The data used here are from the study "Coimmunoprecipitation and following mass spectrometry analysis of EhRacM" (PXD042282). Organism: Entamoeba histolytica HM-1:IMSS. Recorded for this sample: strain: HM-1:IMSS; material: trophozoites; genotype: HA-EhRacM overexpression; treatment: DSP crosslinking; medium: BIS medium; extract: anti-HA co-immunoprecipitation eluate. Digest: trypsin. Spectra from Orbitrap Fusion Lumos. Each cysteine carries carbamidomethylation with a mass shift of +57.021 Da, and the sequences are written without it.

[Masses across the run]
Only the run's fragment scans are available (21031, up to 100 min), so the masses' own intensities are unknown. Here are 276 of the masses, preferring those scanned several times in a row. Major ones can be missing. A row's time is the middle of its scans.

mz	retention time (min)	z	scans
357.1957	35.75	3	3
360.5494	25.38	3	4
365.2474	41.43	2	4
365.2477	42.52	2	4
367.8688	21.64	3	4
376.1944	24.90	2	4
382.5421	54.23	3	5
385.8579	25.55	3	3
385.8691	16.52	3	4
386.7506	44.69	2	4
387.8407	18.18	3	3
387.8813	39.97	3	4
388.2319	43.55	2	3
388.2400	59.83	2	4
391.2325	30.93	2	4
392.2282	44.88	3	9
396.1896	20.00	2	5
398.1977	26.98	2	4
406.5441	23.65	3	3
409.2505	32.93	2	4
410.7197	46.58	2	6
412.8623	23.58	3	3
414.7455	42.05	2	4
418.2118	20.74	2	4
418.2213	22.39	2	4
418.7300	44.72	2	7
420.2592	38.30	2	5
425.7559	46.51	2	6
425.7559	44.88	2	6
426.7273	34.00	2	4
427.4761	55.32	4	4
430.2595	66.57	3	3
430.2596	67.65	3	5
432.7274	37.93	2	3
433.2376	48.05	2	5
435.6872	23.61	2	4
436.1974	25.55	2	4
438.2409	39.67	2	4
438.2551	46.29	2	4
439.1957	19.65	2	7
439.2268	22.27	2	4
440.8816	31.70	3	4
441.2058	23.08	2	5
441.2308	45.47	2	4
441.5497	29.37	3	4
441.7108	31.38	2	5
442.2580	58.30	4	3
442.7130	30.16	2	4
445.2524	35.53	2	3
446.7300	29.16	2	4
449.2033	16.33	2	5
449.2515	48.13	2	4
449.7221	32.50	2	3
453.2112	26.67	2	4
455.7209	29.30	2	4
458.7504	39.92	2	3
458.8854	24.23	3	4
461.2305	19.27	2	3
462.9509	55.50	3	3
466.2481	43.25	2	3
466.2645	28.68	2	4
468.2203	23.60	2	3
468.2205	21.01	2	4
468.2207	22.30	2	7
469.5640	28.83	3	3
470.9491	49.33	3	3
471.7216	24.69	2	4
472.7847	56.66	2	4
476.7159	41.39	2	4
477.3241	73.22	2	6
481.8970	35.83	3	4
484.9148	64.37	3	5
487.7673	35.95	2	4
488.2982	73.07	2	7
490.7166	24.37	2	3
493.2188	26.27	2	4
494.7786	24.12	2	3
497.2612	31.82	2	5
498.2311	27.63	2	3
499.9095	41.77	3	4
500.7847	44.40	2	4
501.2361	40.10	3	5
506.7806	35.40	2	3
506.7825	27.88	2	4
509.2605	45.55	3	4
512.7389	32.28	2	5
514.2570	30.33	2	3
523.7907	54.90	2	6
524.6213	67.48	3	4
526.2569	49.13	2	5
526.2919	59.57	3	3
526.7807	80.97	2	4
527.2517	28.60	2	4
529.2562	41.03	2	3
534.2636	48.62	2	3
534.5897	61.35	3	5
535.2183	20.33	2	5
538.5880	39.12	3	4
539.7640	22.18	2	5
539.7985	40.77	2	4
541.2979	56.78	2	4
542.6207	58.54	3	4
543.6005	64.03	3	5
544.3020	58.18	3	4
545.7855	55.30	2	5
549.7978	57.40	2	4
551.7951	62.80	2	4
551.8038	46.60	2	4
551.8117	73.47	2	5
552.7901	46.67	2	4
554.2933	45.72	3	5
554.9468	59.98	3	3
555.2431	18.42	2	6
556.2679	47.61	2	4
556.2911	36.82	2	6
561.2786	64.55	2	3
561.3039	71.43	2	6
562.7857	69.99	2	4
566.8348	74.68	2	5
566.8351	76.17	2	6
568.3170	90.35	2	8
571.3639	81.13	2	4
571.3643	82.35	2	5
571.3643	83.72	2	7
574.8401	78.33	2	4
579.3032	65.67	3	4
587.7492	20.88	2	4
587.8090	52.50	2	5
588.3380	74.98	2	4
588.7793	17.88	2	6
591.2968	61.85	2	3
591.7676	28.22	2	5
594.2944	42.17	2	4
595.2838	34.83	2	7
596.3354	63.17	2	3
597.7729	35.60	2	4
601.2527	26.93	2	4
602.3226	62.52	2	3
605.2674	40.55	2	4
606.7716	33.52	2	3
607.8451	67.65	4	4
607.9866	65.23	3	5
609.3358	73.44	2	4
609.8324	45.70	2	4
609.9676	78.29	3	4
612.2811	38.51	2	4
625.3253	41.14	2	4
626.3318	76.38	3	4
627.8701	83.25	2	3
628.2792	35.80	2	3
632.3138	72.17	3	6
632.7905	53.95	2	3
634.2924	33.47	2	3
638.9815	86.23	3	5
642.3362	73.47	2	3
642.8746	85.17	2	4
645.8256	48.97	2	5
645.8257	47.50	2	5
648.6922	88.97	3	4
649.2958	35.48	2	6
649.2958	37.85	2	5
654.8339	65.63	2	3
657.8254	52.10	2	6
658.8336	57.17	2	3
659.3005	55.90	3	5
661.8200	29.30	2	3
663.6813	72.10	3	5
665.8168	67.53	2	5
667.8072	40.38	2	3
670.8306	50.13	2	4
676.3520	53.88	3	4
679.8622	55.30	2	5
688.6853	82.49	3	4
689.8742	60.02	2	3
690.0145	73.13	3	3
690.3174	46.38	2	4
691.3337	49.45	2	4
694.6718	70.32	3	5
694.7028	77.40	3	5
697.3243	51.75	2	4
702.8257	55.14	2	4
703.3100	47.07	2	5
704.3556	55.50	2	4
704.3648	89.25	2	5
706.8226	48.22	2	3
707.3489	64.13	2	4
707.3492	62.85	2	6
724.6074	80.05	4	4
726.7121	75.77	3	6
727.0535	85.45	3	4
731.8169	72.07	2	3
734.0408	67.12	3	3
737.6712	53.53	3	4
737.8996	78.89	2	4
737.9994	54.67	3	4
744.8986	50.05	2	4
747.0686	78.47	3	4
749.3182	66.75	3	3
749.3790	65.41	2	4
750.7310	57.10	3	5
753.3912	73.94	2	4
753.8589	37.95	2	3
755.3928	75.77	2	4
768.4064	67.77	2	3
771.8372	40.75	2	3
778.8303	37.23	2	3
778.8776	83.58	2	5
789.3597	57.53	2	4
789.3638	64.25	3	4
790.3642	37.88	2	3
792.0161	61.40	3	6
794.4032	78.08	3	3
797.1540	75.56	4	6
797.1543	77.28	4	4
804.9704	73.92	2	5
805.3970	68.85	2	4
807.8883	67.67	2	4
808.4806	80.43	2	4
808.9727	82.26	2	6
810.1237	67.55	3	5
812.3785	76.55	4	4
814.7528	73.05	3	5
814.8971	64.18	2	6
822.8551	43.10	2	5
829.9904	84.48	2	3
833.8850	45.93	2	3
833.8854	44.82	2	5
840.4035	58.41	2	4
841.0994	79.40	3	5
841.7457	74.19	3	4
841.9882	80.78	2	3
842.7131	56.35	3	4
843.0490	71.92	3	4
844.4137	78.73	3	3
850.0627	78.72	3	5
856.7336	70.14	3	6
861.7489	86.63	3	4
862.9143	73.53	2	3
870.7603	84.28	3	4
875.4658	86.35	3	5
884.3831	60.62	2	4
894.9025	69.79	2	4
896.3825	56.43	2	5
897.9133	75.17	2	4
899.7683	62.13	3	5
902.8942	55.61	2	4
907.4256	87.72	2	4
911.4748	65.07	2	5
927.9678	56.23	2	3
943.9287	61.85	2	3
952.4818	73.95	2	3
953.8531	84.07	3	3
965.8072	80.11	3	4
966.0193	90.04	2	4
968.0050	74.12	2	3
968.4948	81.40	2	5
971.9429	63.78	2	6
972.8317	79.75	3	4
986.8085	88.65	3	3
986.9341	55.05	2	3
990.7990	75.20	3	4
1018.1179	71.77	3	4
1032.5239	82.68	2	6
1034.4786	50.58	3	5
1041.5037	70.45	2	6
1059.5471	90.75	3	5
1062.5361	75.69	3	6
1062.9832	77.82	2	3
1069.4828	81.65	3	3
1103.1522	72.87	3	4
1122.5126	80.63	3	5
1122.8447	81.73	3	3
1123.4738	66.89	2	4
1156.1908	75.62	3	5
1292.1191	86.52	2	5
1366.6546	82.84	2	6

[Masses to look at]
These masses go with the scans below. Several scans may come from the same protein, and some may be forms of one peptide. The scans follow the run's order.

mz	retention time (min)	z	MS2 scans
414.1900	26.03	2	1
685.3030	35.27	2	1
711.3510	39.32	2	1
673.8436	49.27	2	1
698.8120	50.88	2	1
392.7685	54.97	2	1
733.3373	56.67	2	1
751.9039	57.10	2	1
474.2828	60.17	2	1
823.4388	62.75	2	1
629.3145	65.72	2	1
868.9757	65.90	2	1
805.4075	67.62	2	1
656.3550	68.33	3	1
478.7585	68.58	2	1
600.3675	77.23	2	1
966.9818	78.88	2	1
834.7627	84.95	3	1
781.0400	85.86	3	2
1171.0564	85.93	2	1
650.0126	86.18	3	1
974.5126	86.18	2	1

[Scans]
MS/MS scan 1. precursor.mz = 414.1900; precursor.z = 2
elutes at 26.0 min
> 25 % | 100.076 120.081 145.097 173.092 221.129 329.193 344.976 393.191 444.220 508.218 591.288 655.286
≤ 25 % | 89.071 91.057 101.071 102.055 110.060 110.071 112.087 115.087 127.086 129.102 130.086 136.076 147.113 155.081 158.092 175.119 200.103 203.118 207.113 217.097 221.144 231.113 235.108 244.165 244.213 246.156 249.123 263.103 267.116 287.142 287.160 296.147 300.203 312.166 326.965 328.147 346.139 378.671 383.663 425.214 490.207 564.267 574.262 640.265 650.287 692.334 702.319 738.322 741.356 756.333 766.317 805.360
Peaks accounted for: 175.119 -> y1 | 246.156 -> y2 | 393.191 -> y3 | 508.218 -> y4 | 655.286 -> y5 | 328.147 -> y5 2+ | 756.333 -> y6 | 378.671 -> y6 2+ | 173.092 -> b2 | 158.092 -> y1-NH3 | 329.193 -> y3-CH4SO | 444.220 -> y4-CH4SO | 490.207 -> y4-H2O | 591.288 -> y5-CH4SO | 296.147 -> y5-CH4SO 2+ | 692.334 -> y6-CH4SO | 738.322 -> y6-H2O | 155.081 -> b2-H2O | 145.097 -> a2 | 221.129 -> internal TF-CO | 231.113 -> internal TF-H2O | 235.108 -> internal FD-CO | 249.123 -> internal TF | 263.103 -> internal FD | 112.087 -> immonium R-NH3 | 120.081 -> immonium F
Top candidate: ATFDM(ox)AR (confidence 0.99)

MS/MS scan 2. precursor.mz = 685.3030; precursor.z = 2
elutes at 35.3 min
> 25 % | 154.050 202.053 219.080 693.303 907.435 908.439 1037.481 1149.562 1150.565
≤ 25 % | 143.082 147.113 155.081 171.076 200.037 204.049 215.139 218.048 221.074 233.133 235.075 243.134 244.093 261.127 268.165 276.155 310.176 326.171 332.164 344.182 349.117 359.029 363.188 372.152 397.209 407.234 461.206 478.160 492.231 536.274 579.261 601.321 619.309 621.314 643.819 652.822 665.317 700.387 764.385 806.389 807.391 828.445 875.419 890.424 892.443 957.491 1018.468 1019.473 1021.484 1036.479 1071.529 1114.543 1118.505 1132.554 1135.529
Peaks accounted for: 147.113 -> y1 | 407.234 -> y3 | 536.274 -> y4 | 665.317 -> y5 | 764.385 -> y6 | 892.443 -> y7 | 1021.484 -> y8 | 1135.529 -> y9 | 235.075 -> b2 | 349.117 -> b3 | 478.160 -> b4 | 601.321 -> y5-CH4SO | 700.387 -> y6-CH4SO | 828.445 -> y7-CH4SO | 875.419 -> y7-NH3 | 957.491 -> y8-CH4SO | 1071.529 -> y9-CH4SO | 1118.505 -> y9-NH3 | 171.076 -> b2-CH4SO
Top candidate: SM(ox)NEQVEEM(ox)LK (confidence 0.90)
Likely also present: AM(ox)LETINSESEK (2+), giving 219.080 -> b2 | 276.155 -> y2 | 332.164 -> b3 | 363.188 -> y3 | 461.206 -> b4 | 492.231 -> y4 | 579.261 -> y5 | 693.303 -> y6 | 806.389 -> y7 | 907.435 -> y8 | 1036.479 -> y9 | 1149.562 -> y10

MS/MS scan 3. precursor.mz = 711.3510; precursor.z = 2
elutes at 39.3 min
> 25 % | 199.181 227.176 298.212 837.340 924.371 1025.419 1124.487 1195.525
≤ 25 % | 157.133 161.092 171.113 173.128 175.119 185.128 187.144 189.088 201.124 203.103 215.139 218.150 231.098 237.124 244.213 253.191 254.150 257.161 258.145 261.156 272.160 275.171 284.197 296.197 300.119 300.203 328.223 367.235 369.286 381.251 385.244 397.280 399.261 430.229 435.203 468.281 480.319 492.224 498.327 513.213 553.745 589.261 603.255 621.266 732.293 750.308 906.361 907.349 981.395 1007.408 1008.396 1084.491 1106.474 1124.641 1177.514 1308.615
Peaks accounted for: 275.171 -> y2 | 435.203 -> y3 | 492.224 -> y4 | 621.266 -> y5 | 750.308 -> y6 | 837.340 -> y7 | 924.371 -> y8 | 1025.419 -> y9 | 513.213 -> y9 2+ | 1124.487 -> y10 | 1195.525 -> y11 | 1308.615 -> y12 | 227.176 -> b2 | 298.212 -> b3 | 397.280 -> b4 | 498.327 -> b5 | 257.161 -> y2-H2O | 258.145 -> y2-NH3 | 603.255 -> y5-H2O | 732.293 -> y6-H2O | 906.361 -> y8-H2O | 907.349 -> y8-NH3 | 1007.408 -> y9-H2O | 1008.396 -> y9-NH3 | 1106.474 -> y10-H2O | 553.745 -> y10-H2O 2+ | 1177.514 -> y11-H2O | 589.261 -> y11-H2O 2+ | 480.319 -> b5-H2O | 199.181 -> a2 | 369.286 -> a4 | 157.133 -> internal LA-CO | 161.092 -> internal TS-CO | 171.113 -> internal AV | 173.128 -> internal VT-CO | 185.128 -> internal LA | 189.088 -> internal TS | 201.124 -> internal VT | 254.150 -> internal AVT-H2O | 272.160 -> internal AVT | 284.197 -> internal LAV | 385.244 -> internal LAVT
Top candidate: LLAVTSSEEGCQK (confidence 0.99)

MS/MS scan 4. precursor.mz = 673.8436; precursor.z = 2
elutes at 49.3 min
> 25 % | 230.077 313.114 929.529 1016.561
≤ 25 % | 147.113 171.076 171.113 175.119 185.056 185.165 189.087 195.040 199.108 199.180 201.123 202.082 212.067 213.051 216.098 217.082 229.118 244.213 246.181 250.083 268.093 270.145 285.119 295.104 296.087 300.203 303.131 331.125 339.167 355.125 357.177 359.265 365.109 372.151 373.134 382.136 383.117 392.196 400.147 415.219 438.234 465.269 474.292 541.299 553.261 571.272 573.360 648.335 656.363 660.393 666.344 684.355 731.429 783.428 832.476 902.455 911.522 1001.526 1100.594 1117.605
Peaks accounted for: 147.113 -> y1 | 246.181 -> y2 | 359.265 -> y3 | 474.292 -> y4 | 573.360 -> y5 | 660.393 -> y6 | 731.429 -> y7 | 832.476 -> y8 | 929.529 -> y9 | 465.269 -> y9 2+ | 1016.561 -> y10 | 1117.605 -> y11 | 230.077 -> b2 | 331.125 -> b3 | 911.522 -> y9-H2O | 1100.594 -> y11-NH3 | 212.067 -> b2-H2O | 213.051 -> b2-NH3 | 313.114 -> b3-H2O | 400.147 -> b4-H2O | 202.082 -> a2 | 303.131 -> a3 | 171.076 -> internal TS-H2O | 171.113 -> internal PT-CO | 189.087 -> internal TS | 199.108 -> internal PT | 201.123 -> internal DL-CO | 216.098 -> internal NT | 229.118 -> internal DL | 270.145 -> internal PTA | 357.177 -> internal SPTA | 415.219 -> internal SVDL | 571.272 -> internal PTASVD
Top candidate: DNTSPTASVDLVK (confidence 0.99)

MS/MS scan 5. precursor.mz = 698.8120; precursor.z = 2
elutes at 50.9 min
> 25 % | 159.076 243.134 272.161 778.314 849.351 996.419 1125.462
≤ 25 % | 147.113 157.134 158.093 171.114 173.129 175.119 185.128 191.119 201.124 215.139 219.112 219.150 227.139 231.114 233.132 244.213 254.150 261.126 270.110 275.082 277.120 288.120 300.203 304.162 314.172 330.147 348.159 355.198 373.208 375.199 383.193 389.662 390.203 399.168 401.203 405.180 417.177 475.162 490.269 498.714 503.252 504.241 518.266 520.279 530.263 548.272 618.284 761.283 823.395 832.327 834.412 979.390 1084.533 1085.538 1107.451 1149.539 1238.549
Peaks accounted for: 175.119 -> y1 | 304.162 -> y2 | 375.199 -> y3 | 504.241 -> y4 | 618.284 -> y5 | 778.314 -> y6 | 389.662 -> y6 2+ | 849.351 -> y7 | 996.419 -> y8 | 498.714 -> y8 2+ | 1125.462 -> y9 | 1238.549 -> y10 | 159.076 -> b2 | 272.161 -> b3 | 401.203 -> b4 | 548.272 -> b5 | 158.093 -> y1-NH3 | 761.283 -> y6-NH3 | 832.327 -> y7-NH3 | 979.390 -> y8-NH3 | 1107.451 -> y9-H2O | 254.150 -> b3-H2O | 383.193 -> b4-H2O | 530.263 -> b5-H2O | 373.208 -> a4 | 520.279 -> a5 | 157.134 -> internal AL-CO | 185.128 -> internal AL | 191.119 -> internal FA-CO | 215.139 -> internal LE-CO | 219.112 -> internal FA | 243.134 -> internal LE | 275.082 -> internal CN | 277.120 -> internal EF | 314.172 -> internal ALE | 390.203 -> internal LEF | 475.162 -> internal ACNE
Top candidate: SALEFACNEAER (confidence 0.99)

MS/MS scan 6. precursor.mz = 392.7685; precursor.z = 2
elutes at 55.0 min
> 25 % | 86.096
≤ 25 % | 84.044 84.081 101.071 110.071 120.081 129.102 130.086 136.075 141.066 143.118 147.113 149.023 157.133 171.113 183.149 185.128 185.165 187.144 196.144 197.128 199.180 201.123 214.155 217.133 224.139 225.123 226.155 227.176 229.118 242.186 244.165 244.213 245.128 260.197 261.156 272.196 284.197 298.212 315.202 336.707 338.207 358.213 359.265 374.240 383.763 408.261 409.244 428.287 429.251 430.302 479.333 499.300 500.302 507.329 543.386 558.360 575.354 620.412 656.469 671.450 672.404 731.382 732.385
Peaks accounted for: 147.113 -> y1 | 260.197 -> y2 | 359.265 -> y3 | 430.302 -> y4 | 543.386 -> y5 | 272.196 -> y5 2+ | 656.469 -> y6 | 129.102 -> y1-H2O | 130.086 -> y1-NH3 | 242.186 -> y2-H2O | 224.139 -> b2-H2O | 225.123 -> b2-NH3 | 338.207 -> b3-NH3 | 408.261 -> b4-H2O | 409.244 -> b4-NH3 | 507.329 -> b5-H2O | 620.412 -> b6-H2O | 101.071 -> a1 | 214.155 -> a2 | 383.763 -> parent-H2O 2+ | 143.118 -> internal AV-CO | 157.133 -> internal LA-CO | 171.113 -> internal AV | 185.128 -> internal LA | 199.180 -> internal LL-CO | 227.176 -> internal LL | 284.197 -> internal LAV | 298.212 -> internal LLA | 84.044 -> immonium Q-NH3 | 84.081 -> immonium K-NH3 | 86.096 -> immonium L/I
Top candidate: QLLAVIK (confidence 0.99)

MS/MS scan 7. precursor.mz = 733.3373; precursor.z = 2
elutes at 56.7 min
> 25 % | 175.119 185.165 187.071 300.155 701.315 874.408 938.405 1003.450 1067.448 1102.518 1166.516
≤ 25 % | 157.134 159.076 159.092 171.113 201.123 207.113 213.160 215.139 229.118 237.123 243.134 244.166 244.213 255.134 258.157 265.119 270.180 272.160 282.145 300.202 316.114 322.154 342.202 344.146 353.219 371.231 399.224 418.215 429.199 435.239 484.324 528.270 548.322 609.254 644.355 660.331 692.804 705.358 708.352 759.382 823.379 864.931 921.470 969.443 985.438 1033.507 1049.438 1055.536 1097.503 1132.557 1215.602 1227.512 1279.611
Peaks accounted for: 175.119 -> y1 | 322.154 -> y2 | 435.239 -> y3 | 548.322 -> y4 | 708.352 -> y5 | 823.379 -> y6 | 938.405 -> y7 | 1067.448 -> y8 | 1166.516 -> y9 | 1279.611 -> y10 | 187.071 -> b2 | 300.155 -> b3 | 399.224 -> b4 | 528.270 -> b5 | 258.157 -> y2-CH4SO | 418.215 -> y3-NH3 | 484.324 -> y4-CH4SO | 644.355 -> y5-CH4SO | 759.382 -> y6-CH4SO | 874.408 -> y7-CH4SO | 1003.450 -> y8-CH4SO | 1049.438 -> y8-H2O | 1102.518 -> y9-CH4SO | 1215.602 -> y10-CH4SO | 282.145 -> b3-H2O | 159.076 -> a2 | 272.160 -> a3 | 371.231 -> a4 | 185.165 -> internal LV-CO | 201.123 -> internal VE-CO | 213.160 -> internal LV | 215.139 -> internal EL-CO | 229.118 -> internal VE | 243.134 -> internal EL | 342.202 -> internal ELV | 344.146 -> internal VED
Top candidate: GELVEDDCILM(ox)R (confidence 0.99)

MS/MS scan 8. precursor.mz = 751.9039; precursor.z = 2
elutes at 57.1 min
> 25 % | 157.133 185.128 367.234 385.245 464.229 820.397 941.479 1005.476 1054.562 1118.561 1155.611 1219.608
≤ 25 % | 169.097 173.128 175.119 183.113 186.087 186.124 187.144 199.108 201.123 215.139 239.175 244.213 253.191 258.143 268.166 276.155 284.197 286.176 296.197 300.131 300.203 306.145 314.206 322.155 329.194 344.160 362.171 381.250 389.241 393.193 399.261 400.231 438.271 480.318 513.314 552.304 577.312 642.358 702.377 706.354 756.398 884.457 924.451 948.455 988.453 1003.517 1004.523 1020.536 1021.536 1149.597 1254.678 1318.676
Peaks accounted for: 175.119 -> y1 | 322.155 -> y2 | 393.193 -> y3 | 464.229 -> y4 | 577.312 -> y5 | 706.354 -> y6 | 820.397 -> y7 | 948.455 -> y8 | 1005.476 -> y9 | 1118.561 -> y10 | 1219.608 -> y11 | 1318.676 -> y12 | 185.128 -> b2 | 284.197 -> b3 | 385.245 -> b4 | 329.194 -> y3-CH4SO | 400.231 -> y4-CH4SO | 513.314 -> y5-CH4SO | 642.358 -> y6-CH4SO | 756.398 -> y7-CH4SO | 884.457 -> y8-CH4SO | 941.479 -> y9-CH4SO | 988.453 -> y9-NH3 | 1054.562 -> y10-CH4SO | 1155.611 -> y11-CH4SO | 1254.678 -> y12-CH4SO | 367.234 -> b4-H2O | 480.318 -> b5-H2O | 157.133 -> a2 | 173.128 -> internal VT-CO | 183.113 -> internal VT-H2O | 186.087 -> internal GQ | 187.144 -> internal TL-CO | 201.123 -> internal VT | 215.139 -> internal TL | 296.197 -> internal LVT-H2O | 300.131 -> internal GQN | 314.206 -> internal LVT
Top candidate: ALVTLGQNEIAAM(ox)R (confidence 0.99)
Likely also present: AAYSSGKPALGVGAGNVPTYIEK (3+), giving 276.155 -> y2 | 306.145 -> b3 | 389.241 -> y3 | 552.304 -> y4 | 1003.517 -> b11 | 1020.536 -> y9

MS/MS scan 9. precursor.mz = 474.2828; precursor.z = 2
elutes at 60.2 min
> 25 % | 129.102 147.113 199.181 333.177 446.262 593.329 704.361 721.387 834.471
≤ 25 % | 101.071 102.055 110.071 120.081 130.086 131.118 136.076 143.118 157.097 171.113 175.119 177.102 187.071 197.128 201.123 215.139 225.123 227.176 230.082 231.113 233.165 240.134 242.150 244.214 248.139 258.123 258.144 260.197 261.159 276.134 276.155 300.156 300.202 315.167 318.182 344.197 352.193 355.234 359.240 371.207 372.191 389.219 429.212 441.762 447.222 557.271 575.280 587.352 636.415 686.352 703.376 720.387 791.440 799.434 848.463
Peaks accounted for: 147.113 -> y1 | 276.155 -> y2 | 333.177 -> y3 | 446.262 -> y4 | 593.329 -> y5 | 721.387 -> y6 | 834.471 -> y7 | 227.176 -> b2 | 355.234 -> b3 | 129.102 -> y1-H2O | 130.086 -> y1-NH3 | 258.144 -> y2-H2O | 315.167 -> y3-H2O | 703.376 -> y6-H2O | 704.361 -> y6-NH3 | 352.193 -> y6-H2O 2+ | 199.181 -> a2 | 143.118 -> internal IG-CO | 171.113 -> internal IG | 187.071 -> internal GE | 233.165 -> internal FI-CO | 242.150 -> internal LQ | 248.139 -> internal QF-CO | 261.159 -> internal FI | 276.134 -> internal QF | 300.156 -> internal IGE | 318.182 -> internal FIG | 389.219 -> internal LQF | 447.222 -> internal FIGE | 101.071 -> immonium Q | 102.055 -> immonium E | 120.081 -> immonium F
Top candidate: LLQFIGEK (confidence 0.99)

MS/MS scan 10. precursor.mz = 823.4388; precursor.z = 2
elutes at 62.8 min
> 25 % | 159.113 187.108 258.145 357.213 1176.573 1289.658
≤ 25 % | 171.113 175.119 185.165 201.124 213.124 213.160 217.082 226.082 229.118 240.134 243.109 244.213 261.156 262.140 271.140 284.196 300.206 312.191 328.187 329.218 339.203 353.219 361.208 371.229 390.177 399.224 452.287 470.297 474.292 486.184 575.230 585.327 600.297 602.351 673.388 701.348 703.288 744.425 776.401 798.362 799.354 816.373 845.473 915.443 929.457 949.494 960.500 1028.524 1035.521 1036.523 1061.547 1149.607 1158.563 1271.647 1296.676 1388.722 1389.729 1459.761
Peaks accounted for: 262.140 -> y2 | 361.208 -> y3 | 474.292 -> y4 | 602.351 -> y5 | 673.388 -> y6 | 744.425 -> y7 | 845.473 -> y8 | 960.500 -> y9 | 1061.547 -> y10 | 1176.573 -> y11 | 1289.658 -> y12 | 1388.722 -> y13 | 1459.761 -> y14 | 187.108 -> b2 | 258.145 -> b3 | 357.213 -> b4 | 470.297 -> b5 | 585.327 -> b6 | 1158.563 -> y11-H2O | 1271.647 -> y12-H2O | 240.134 -> b3-H2O | 339.203 -> b4-H2O | 452.287 -> b5-H2O | 159.113 -> a2 | 329.218 -> a4 | 171.113 -> internal VA | 185.165 -> internal VL-CO | 201.124 -> internal LD-CO | 213.160 -> internal VL | 217.082 -> internal DT | 229.118 -> internal LD | 271.140 -> internal AAQ | 284.196 -> internal AVL | 328.187 -> internal VLD | 399.224 -> internal AVLD | 1389.729 -> y13 iso1
Top candidate: SVAVLDTDTAAQIVDK (confidence 0.99)

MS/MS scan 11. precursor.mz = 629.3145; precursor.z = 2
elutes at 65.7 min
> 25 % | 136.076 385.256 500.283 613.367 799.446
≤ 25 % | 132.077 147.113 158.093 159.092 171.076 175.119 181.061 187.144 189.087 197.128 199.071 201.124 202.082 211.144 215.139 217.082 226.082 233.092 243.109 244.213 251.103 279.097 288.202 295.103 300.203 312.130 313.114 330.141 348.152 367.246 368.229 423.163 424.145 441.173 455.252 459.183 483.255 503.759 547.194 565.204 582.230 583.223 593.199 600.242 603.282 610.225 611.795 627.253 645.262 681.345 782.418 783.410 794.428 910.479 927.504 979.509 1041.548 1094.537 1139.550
Peaks accounted for: 175.119 -> y1 | 288.202 -> y2 | 385.256 -> y3 | 500.283 -> y4 | 613.367 -> y5 | 799.446 -> y6 | 927.504 -> y7 | 1041.548 -> y8 | 217.082 -> b2 | 459.183 -> b4 | 645.262 -> b5 | 158.093 -> y1-NH3 | 367.246 -> y3-H2O | 368.229 -> y3-NH3 | 483.255 -> y4-NH3 | 782.418 -> y6-NH3 | 910.479 -> y7-NH3 | 455.252 -> y7-H2O 2+ | 199.071 -> b2-H2O | 313.114 -> b3-H2O | 441.173 -> b4-H2O | 627.253 -> b5-H2O | 189.087 -> a2 | 202.082 -> internal SN | 211.144 -> internal PL | 243.109 -> internal NQ | 312.130 -> internal SNQ-H2O | 330.141 -> internal SNQ | 159.092 -> immonium W
Top candidate: ESNQWLDPLR (confidence 0.99)

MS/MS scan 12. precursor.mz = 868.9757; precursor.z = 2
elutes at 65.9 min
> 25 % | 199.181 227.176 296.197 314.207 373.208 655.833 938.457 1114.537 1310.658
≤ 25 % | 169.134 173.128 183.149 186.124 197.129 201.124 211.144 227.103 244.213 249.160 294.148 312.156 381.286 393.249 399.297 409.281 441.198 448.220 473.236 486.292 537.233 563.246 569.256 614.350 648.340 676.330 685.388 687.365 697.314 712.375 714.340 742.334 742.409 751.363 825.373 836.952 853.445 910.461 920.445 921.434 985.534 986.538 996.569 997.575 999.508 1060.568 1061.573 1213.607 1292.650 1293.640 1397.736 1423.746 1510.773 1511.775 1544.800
Peaks accounted for: 373.208 -> y3 | 486.292 -> y4 | 614.350 -> y5 | 685.388 -> y6 | 742.409 -> y7 | 999.508 -> y9 | 1114.537 -> y10 | 1213.607 -> y11 | 1310.658 -> y12 | 655.833 -> y12 2+ | 1423.746 -> y13 | 712.375 -> y13 2+ | 1510.773 -> y14 | 227.176 -> b2 | 314.207 -> b3 | 853.445 -> y8-NH3 | 1292.650 -> y12-H2O | 1293.640 -> y12-NH3 | 296.197 -> b3-H2O | 409.281 -> b4-H2O | 199.181 -> a2 | 169.134 -> internal PV-CO | 173.128 -> internal LS-CO | 183.149 -> internal LP-CO | 197.129 -> internal PV | 201.124 -> internal LS | 211.144 -> internal LP | 227.103 -> internal PE | 312.156 -> internal PVD | 441.198 -> internal PVDE | 569.256 -> internal PVDEQ | 1511.775 -> y14 iso1
Top candidate: LLSLPVDEQGAQLPEK (confidence 0.99)
Likely also present: KFGDDLPLVTINEM(ox)K (2+), giving 294.148 -> y2 | 448.220 -> b4 | 537.233 -> y4 | 563.246 -> b5 | 676.330 -> b6 | 751.363 -> y6 | 985.534 -> b9 | 1060.568 -> y9

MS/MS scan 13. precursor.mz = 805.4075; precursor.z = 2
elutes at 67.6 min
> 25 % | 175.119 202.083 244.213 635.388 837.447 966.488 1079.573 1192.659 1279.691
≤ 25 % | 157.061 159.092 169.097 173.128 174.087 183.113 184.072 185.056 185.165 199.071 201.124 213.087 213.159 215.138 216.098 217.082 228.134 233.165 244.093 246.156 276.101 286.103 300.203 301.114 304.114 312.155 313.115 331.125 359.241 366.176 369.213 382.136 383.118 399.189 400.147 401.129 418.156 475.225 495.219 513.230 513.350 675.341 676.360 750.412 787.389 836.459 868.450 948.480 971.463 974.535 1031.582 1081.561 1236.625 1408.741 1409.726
Peaks accounted for: 175.119 -> y1 | 246.156 -> y2 | 359.241 -> y3 | 635.388 -> y5 | 750.412 -> y6 | 837.447 -> y7 | 966.488 -> y8 | 1079.573 -> y9 | 1192.659 -> y10 | 1279.691 -> y11 | 1408.741 -> y12 | 202.083 -> b2 | 331.125 -> b3 | 418.156 -> b4 | 948.480 -> y8-H2O | 184.072 -> b2-H2O | 185.056 -> b2-NH3 | 313.115 -> b3-H2O | 400.147 -> b4-H2O | 401.129 -> b4-NH3 | 513.230 -> b5-H2O | 174.087 -> a2 | 173.128 -> internal SL-CO | 183.113 -> internal SL-H2O | 199.071 -> internal SE-H2O | 201.124 -> internal SL | 217.082 -> internal SE | 286.103 -> internal SES-H2O | 304.114 -> internal SES
Top candidate: NSESLIESDYLIAR (confidence 0.99)

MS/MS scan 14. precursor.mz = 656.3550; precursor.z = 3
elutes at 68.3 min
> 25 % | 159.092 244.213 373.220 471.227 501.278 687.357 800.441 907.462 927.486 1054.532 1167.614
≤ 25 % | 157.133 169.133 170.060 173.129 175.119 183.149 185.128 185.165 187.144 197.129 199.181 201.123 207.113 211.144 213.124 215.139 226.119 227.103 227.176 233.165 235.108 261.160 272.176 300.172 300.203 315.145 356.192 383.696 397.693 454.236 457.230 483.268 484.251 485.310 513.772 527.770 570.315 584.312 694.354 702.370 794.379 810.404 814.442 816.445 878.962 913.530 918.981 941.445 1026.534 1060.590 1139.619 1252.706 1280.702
Peaks accounted for: 175.119 -> y1 | 373.220 -> y3 | 501.278 -> y4 | 687.357 -> y5 | 800.441 -> y6 | 913.530 -> y7 | 1060.590 -> y8 | 814.442 -> y13 2+ | 878.962 -> y14 2+ | 927.486 -> y15 2+ | 211.144 -> b2 | 907.462 -> b8 | 454.236 -> b8 2+ | 1054.532 -> b9 | 527.770 -> b9 2+ | 1167.614 -> b10 | 584.312 -> b10 2+ | 1280.702 -> b11 | 356.192 -> y3-NH3 | 483.268 -> y4-H2O | 484.251 -> y4-NH3 | 918.981 -> y15-NH3 2+ | 183.149 -> a2 | 1026.534 -> a9 | 1139.619 -> a10 | 1252.706 -> a11 | 199.181 -> internal IL-CO | 226.119 -> internal PQ | 227.103 -> internal PE | 227.176 -> internal IL | 233.165 -> internal FI-CO | 261.160 -> internal FI | 272.176 -> internal LW-CO | 300.172 -> internal LW | 315.145 -> internal WQ | 159.092 -> immonium W
Top candidate: LPERPQGEFILWQPTR (confidence 0.99)

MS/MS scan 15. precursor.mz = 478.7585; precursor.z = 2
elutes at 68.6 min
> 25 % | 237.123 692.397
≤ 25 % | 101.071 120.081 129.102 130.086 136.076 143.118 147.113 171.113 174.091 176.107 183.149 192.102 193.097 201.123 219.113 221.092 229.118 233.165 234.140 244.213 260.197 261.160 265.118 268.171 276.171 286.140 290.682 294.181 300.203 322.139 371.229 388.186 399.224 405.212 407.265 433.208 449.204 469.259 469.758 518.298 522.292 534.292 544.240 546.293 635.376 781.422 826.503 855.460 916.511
Peaks accounted for: 147.113 -> y1 | 294.181 -> y2 | 407.265 -> y3 | 522.292 -> y4 | 635.376 -> y5 | 692.397 -> y6 | 855.460 -> y7 | 265.118 -> b2 | 322.139 -> b3 | 129.102 -> y1-H2O | 130.086 -> y1-NH3 | 276.171 -> y2-H2O | 237.123 -> a2 | 143.118 -> internal GL-CO | 171.113 -> internal GL | 193.097 -> internal YG-CO | 201.123 -> internal LD-CO | 221.092 -> internal YG | 229.118 -> internal LD | 233.165 -> internal IF-CO | 261.160 -> internal IF | 286.140 -> internal GLD | 399.224 -> internal GLDI | 449.204 -> internal YGLD | 120.081 -> immonium F | 136.076 -> immonium Y
Top candidate: TYGLDIFK (confidence 0.99)

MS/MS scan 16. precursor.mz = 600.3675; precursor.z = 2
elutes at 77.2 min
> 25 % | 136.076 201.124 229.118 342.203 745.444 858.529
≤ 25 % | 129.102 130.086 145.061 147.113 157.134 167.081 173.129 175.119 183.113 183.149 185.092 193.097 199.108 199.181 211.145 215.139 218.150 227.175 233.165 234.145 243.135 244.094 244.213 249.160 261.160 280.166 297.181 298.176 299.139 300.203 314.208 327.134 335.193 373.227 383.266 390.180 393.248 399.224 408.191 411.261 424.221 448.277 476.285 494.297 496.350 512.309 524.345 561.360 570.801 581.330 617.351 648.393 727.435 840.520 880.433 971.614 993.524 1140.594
Peaks accounted for: 147.113 -> y1 | 234.145 -> y2 | 335.193 -> y3 | 448.277 -> y4 | 561.360 -> y5 | 648.393 -> y6 | 745.444 -> y7 | 373.227 -> y7 2+ | 858.529 -> y8 | 971.614 -> y9 | 229.118 -> b2 | 342.203 -> b3 | 129.102 -> y1-H2O | 130.086 -> y1-NH3 | 727.435 -> y7-H2O | 840.520 -> y8-H2O | 201.124 -> a2 | 314.208 -> a3 | 167.081 -> internal PS-H2O | 183.149 -> internal IP-CO | 185.092 -> internal PS | 199.181 -> internal LI-CO | 211.145 -> internal IP | 215.139 -> internal IT | 227.175 -> internal LI | 280.166 -> internal IPS-H2O | 298.176 -> internal IPS | 411.261 -> internal IIPS | 512.309 -> internal PSLIT
Top candidate: DLIIPSLITSK (confidence 0.99)

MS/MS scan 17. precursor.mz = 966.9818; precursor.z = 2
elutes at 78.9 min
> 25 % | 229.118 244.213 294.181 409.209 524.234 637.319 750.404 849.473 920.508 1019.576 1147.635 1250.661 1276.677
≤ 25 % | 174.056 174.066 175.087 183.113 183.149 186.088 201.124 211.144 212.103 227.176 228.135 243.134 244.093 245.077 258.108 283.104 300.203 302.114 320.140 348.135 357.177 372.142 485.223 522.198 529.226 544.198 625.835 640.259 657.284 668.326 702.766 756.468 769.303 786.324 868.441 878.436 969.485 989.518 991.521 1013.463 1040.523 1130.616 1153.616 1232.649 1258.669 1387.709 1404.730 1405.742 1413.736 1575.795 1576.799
Peaks accounted for: 294.181 -> y2 | 409.209 -> y3 | 524.234 -> y4 | 637.319 -> y5 | 750.404 -> y6 | 849.473 -> y7 | 920.508 -> y8 | 1019.576 -> y9 | 1147.635 -> y10 | 1276.677 -> y11 | 1404.730 -> y12 | 1575.795 -> y14 | 229.118 -> b2 | 529.226 -> b5 | 657.284 -> b6 | 786.324 -> b7 | 1130.616 -> y10-NH3 | 1258.669 -> y11-H2O | 1387.709 -> y12-NH3 | 640.259 -> b6-NH3 | 769.303 -> b7-NH3 | 201.124 -> a2 | 227.176 -> internal IL | 228.135 -> internal QV | 245.077 -> internal DE | 258.108 -> internal QE | 357.177 -> internal EQV | 1405.742 -> y12 iso1 | 1576.799 -> y14 iso1
Top candidate: IDEGNQEQVAVILDDFK (confidence 0.99)

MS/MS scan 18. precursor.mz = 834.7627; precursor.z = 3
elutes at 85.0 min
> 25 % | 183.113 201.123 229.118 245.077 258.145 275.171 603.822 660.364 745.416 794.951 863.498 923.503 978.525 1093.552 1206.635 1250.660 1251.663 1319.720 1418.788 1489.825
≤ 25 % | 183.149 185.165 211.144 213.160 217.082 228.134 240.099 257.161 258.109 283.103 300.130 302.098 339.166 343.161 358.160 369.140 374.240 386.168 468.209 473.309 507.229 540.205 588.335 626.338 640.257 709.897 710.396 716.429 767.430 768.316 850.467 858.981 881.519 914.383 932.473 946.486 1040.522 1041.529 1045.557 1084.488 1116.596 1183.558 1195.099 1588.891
Compared with scan 17, this peptide measures about 569.32 Da heavier. The peaks in common include scan 17's b2. Moved by the same mass: scan 17's y2 to 863.498 (y7 here), y3 to 978.525 (y8 here), y4 to 1093.552 (y9 here), y5 to 1206.635 (y10 here), y6 to 1319.720 (y11 here).
Peaks accounted for: 275.171 -> y2 | 374.240 -> y3 | 473.309 -> y4 | 588.335 -> y5 | 716.429 -> y6 | 863.498 -> y7 | 978.525 -> y8 | 1093.552 -> y9 | 1206.635 -> y10 | 603.822 -> y10 2+ | 1319.720 -> y11 | 660.364 -> y11 2+ | 1418.788 -> y12 | 709.897 -> y12 2+ | 1489.825 -> y13 | 745.416 -> y13 2+ | 1588.891 -> y14 | 794.951 -> y14 2+ | 858.981 -> y15 2+ | 923.503 -> y16 2+ | 1195.099 -> y21 2+ | 229.118 -> b2 | 358.160 -> b3 | 914.383 -> b8 | 1084.488 -> b10 | 1183.558 -> b11 | 257.161 -> y2-H2O | 258.145 -> y2-NH3 | 850.467 -> y15-NH3 2+ | 640.257 -> b6-NH3 | 768.316 -> b7-H2O | 201.123 -> a2 | 185.165 -> internal VI-CO | 213.160 -> internal VI | 217.082 -> internal DE-CO | 228.134 -> internal QV | 240.099 -> internal QE-H2O | 245.077 -> internal DE | 258.109 -> internal QE | 300.130 -> internal GNQ | 302.098 -> internal DEG | 386.168 -> internal QEQ | 710.396 -> y12 2+ iso1
Top candidate: IDEGNQEQVAVILDDFKDVVQK (confidence 0.99)

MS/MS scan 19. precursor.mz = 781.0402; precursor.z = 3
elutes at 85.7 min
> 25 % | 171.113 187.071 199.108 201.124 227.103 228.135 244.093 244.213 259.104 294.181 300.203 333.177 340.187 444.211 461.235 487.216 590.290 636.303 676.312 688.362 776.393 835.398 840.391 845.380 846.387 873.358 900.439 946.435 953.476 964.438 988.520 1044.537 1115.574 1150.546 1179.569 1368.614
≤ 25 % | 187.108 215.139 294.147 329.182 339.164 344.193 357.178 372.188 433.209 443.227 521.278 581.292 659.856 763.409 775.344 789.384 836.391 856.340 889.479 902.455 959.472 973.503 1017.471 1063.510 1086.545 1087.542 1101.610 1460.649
Peaks accounted for: 333.177 -> y3 | 461.235 -> y4 | 688.362 -> y6 | 835.398 -> y7 | 964.438 -> y8 | 1063.510 -> y9 | 1150.546 -> y10 | 1368.614 -> y12 | 171.113 -> b2 | 228.135 -> b3 | 357.178 -> b4 | 789.384 -> b8 | 902.455 -> b9 | 973.503 -> b10 | 1044.537 -> b11 | 443.227 -> y4-H2O | 444.211 -> y4-NH3 | 900.439 -> y8-CH4SO | 946.435 -> y8-H2O | 1086.545 -> y10-CH4SO | 339.164 -> b4-H2O | 329.182 -> a4 | 244.093 -> internal GEG | 433.209 -> internal GLFD | 1087.542 -> y10-CH4SO iso1
Top candidate: AVGEGLFDLAAM(ox)SVEM(ox)NIQGEK (confidence 0.99)

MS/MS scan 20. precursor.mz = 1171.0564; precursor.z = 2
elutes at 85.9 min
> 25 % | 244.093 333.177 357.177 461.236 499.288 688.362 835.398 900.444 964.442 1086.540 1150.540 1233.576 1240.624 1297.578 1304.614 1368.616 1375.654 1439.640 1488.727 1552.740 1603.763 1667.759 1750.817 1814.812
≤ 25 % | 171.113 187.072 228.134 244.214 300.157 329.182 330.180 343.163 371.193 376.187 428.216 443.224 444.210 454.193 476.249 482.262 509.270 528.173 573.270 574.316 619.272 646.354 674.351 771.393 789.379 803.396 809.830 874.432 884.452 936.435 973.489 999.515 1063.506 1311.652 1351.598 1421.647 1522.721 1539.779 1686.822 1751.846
The same neutral mass as scan 19, at another charge and at about the same time. The peaks in common include scan 19's y3, y4, y6, y7, y8, y9, y10 and y12.
Peaks accounted for: 333.177 -> y3 | 461.236 -> y4 | 574.316 -> y5 | 688.362 -> y6 | 835.398 -> y7 | 964.442 -> y8 | 1063.506 -> y9 | 1150.540 -> y10 | 1297.578 -> y11 | 1368.616 -> y12 | 1439.640 -> y13 | 1552.740 -> y14 | 1667.759 -> y15 | 1814.812 -> y16 | 171.113 -> b2 | 228.134 -> b3 | 357.177 -> b4 | 674.351 -> b7 | 789.379 -> b8 | 973.489 -> b10 | 443.224 -> y4-H2O | 444.210 -> y4-NH3 | 900.444 -> y8-CH4SO | 999.515 -> y9-CH4SO | 1086.540 -> y10-CH4SO | 1233.576 -> y11-CH4SO | 1304.614 -> y12-CH4SO | 1351.598 -> y12-NH3 | 1375.654 -> y13-CH4SO | 1421.647 -> y13-H2O | 1488.727 -> y14-CH4SO | 1603.763 -> y15-CH4SO | 509.270 -> b6-H2O | 884.452 -> b9-H2O | 329.182 -> a4 | 646.354 -> a7 | 187.072 -> internal GE | 244.093 -> internal GEG | 300.157 -> internal EGL | 343.163 -> internal VGEG | 371.193 -> internal DLAA | 376.187 -> internal LFD | 428.216 -> internal IQGE
Top candidate: AVGEGLFDLAAM(ox)SVEM(ox)NIQGEK (confidence 0.99)

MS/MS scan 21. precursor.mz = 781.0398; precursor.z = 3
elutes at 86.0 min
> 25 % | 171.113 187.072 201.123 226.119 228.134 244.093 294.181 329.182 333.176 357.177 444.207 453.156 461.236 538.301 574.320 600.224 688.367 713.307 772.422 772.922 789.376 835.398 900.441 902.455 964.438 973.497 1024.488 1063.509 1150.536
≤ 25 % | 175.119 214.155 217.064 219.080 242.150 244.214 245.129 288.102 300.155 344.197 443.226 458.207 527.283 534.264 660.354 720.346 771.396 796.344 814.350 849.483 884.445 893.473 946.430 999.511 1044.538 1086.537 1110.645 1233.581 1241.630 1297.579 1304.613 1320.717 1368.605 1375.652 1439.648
Same neutral mass as scan 20, in a different charge state and at about the same time. The peaks in common include scan 20's y6, y7, y8, y9, y10, y11, y12 and y13.
Peaks accounted for: 333.176 -> y3 | 461.236 -> y4 | 574.320 -> y5 | 688.367 -> y6 | 835.398 -> y7 | 964.438 -> y8 | 1063.509 -> y9 | 1150.536 -> y10 | 1297.579 -> y11 | 1368.605 -> y12 | 1439.648 -> y13 | 171.113 -> b2 | 228.134 -> b3 | 357.177 -> b4 | 527.283 -> b6 | 789.376 -> b8 | 902.455 -> b9 | 973.497 -> b10 | 1044.538 -> b11 | 443.226 -> y4-H2O | 444.207 -> y4-NH3 | 771.396 -> y7-CH4SO | 900.441 -> y8-CH4SO | 946.430 -> y8-H2O | 999.511 -> y9-CH4SO | 1086.537 -> y10-CH4SO | 1233.581 -> y11-CH4SO | 1304.613 -> y12-CH4SO | 1375.652 -> y13-CH4SO | 884.445 -> b9-H2O | 329.182 -> a4 | 187.072 -> internal GE | 214.155 -> internal IQ-CO | 219.080 -> internal AM(ox) | 242.150 -> internal IQ | 244.093 -> internal GEG | 300.155 -> internal EGL
Top candidate: AVGEGLFDLAAM(ox)SVEM(ox)NIQGEK (confidence 0.99)

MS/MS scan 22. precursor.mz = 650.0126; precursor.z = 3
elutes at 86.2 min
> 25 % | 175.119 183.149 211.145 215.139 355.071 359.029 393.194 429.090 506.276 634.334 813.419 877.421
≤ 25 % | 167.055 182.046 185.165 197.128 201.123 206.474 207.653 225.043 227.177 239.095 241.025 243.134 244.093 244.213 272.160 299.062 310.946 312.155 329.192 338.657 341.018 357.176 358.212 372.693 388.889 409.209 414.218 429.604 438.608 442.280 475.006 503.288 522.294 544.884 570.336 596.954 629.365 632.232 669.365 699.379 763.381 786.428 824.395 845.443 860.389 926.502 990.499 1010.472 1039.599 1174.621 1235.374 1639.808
Peaks accounted for: 175.119 -> y1 | 393.194 -> y3 | 506.276 -> y4 | 634.334 -> y5 | 763.381 -> y6 | 877.421 -> y7 | 990.499 -> y8 | 1174.621 -> y10 | 243.134 -> b2 | 845.443 -> b8 | 329.192 -> y3-CH4SO | 442.280 -> y4-CH4SO | 570.336 -> y5-CH4SO | 699.379 -> y6-CH4SO | 813.419 -> y7-CH4SO | 860.389 -> y7-NH3 | 926.502 -> y8-CH4SO | 312.155 -> b3-H2O | 409.209 -> b4-H2O | 522.294 -> b5-H2O | 669.365 -> b6-H2O | 215.139 -> a2 | 272.160 -> internal SAL | 357.176 -> internal INE | 358.212 -> internal PLF | 629.365 -> internal PLFSAL
Top candidate: ELSPLFSALINEQIAM(ox)R (confidence 0.99)

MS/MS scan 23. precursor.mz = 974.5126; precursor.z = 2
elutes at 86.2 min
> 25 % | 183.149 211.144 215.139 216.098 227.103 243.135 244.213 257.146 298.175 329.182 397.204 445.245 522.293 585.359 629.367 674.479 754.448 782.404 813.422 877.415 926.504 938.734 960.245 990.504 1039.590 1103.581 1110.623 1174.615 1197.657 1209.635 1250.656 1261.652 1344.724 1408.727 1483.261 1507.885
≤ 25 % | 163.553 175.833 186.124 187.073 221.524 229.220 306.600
Same neutral mass as scan 22, at another charge and at about the same time. The peaks in common include scan 22's b2, y7, y8 and y10.
Peaks accounted for: 877.415 -> y7 | 990.504 -> y8 | 1103.581 -> y9 | 1174.615 -> y10 | 1261.652 -> y11 | 1408.727 -> y12 | 243.135 -> b2 | 813.422 -> y7-CH4SO | 926.504 -> y8-CH4SO | 1039.590 -> y9-CH4SO | 1110.623 -> y10-CH4SO | 1197.657 -> y11-CH4SO | 1344.724 -> y12-CH4SO | 522.293 -> b5-H2O | 215.139 -> a2 | 298.175 -> internal LSP | 445.245 -> internal SPLF | 629.367 -> internal PLFSAL
Top candidate: ELSPLFSALINEQIAM(ox)R (confidence 0.90)

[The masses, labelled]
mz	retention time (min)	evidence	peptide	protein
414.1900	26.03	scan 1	ATFDM(ox)AR	Filopodin, putative (C4LYB3)
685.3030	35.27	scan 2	SM(ox)NEQVEEM(ox)LK	Filopodin, putative (C4LYB3)
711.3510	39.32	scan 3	LLAVTSSEEGCQK	Filopodin, putative (C4LYB3)
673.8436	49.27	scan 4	DNTSPTASVDLVK	Filopodin, putative (C4LYB3)
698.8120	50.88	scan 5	SALEFACNEAER	Filopodin, putative (C4LYB3)
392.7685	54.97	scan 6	QLLAVIK	Filopodin, putative (C4LYB3)
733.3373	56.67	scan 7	GELVEDDCILM(ox)R	Filopodin, putative (C4LYB3)
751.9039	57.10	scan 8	ALVTLGQNEIAAM(ox)R	Filopodin, putative (C4LYB3)
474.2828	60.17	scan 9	LLQFIGEK	Filopodin, putative (C4LYB3)
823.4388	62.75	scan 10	SVAVLDTDTAAQIVDK	Filopodin, putative (C4LYB3)
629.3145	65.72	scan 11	ESNQWLDPLR	Filopodin, putative (C4LYB3)
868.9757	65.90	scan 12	LLSLPVDEQGAQLPEK	Filopodin, putative (C4LYB3)
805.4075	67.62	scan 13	NSESLIESDYLIAR	Trs120/TRAPPC9 first Ig-like domain-containing protein (C4LU45)
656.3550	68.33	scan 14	LPERPQGEFILWQPTR	Filopodin, putative (C4LYB3)
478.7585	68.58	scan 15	TYGLDIFK	Filopodin, putative (C4LYB3)
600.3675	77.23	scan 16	DLIIPSLITSK	Trs120/TRAPPC9 first Ig-like domain-containing protein (C4LU45)
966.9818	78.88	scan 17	IDEGNQEQVAVILDDFK	Filopodin, putative (C4LYB3)
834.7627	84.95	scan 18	IDEGNQEQVAVILDDFKDVVQK	Filopodin, putative (C4LYB3)
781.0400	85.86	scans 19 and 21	AVGEGLFDLAAM(ox)SVEM(ox)NIQGEK	Filopodin, putative (C4LYB3)
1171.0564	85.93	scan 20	AVGEGLFDLAAM(ox)SVEM(ox)NIQGEK	Filopodin, putative (C4LYB3)
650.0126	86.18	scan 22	ELSPLFSALINEQIAM(ox)R	Trs120/TRAPPC9 first Ig-like domain-containing protein (C4LU45)
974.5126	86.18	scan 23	ELSPLFSALINEQIAM(ox)R	Trs120/TRAPPC9 first Ig-like domain-containing protein (C4LU45)

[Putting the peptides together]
- Scans 1, 2, 3, 4, 5, 6, 7, 8, 9, 10, 11, 12, 14, 15, 17, 18, 19, 20 and 21: 17 peptides of Filopodin, putative (EHI_167130, C4LYB3). These scans cover residues 14-42, 47-62, 115-122, 143-152, 262-268, 295-302, 613-634, 641-667, 784-805, 819-830, 896-922 and 951-969 of its 1623 residues.
- Scans 13, 16, 22 and 23: 3 peptides of Trs120/TRAPPC9 first Ig-like domain-containing protein (EHI_068540, C4LU45). These scans cover residues 311-324, 351-367 and 412-422 of its 982 residues.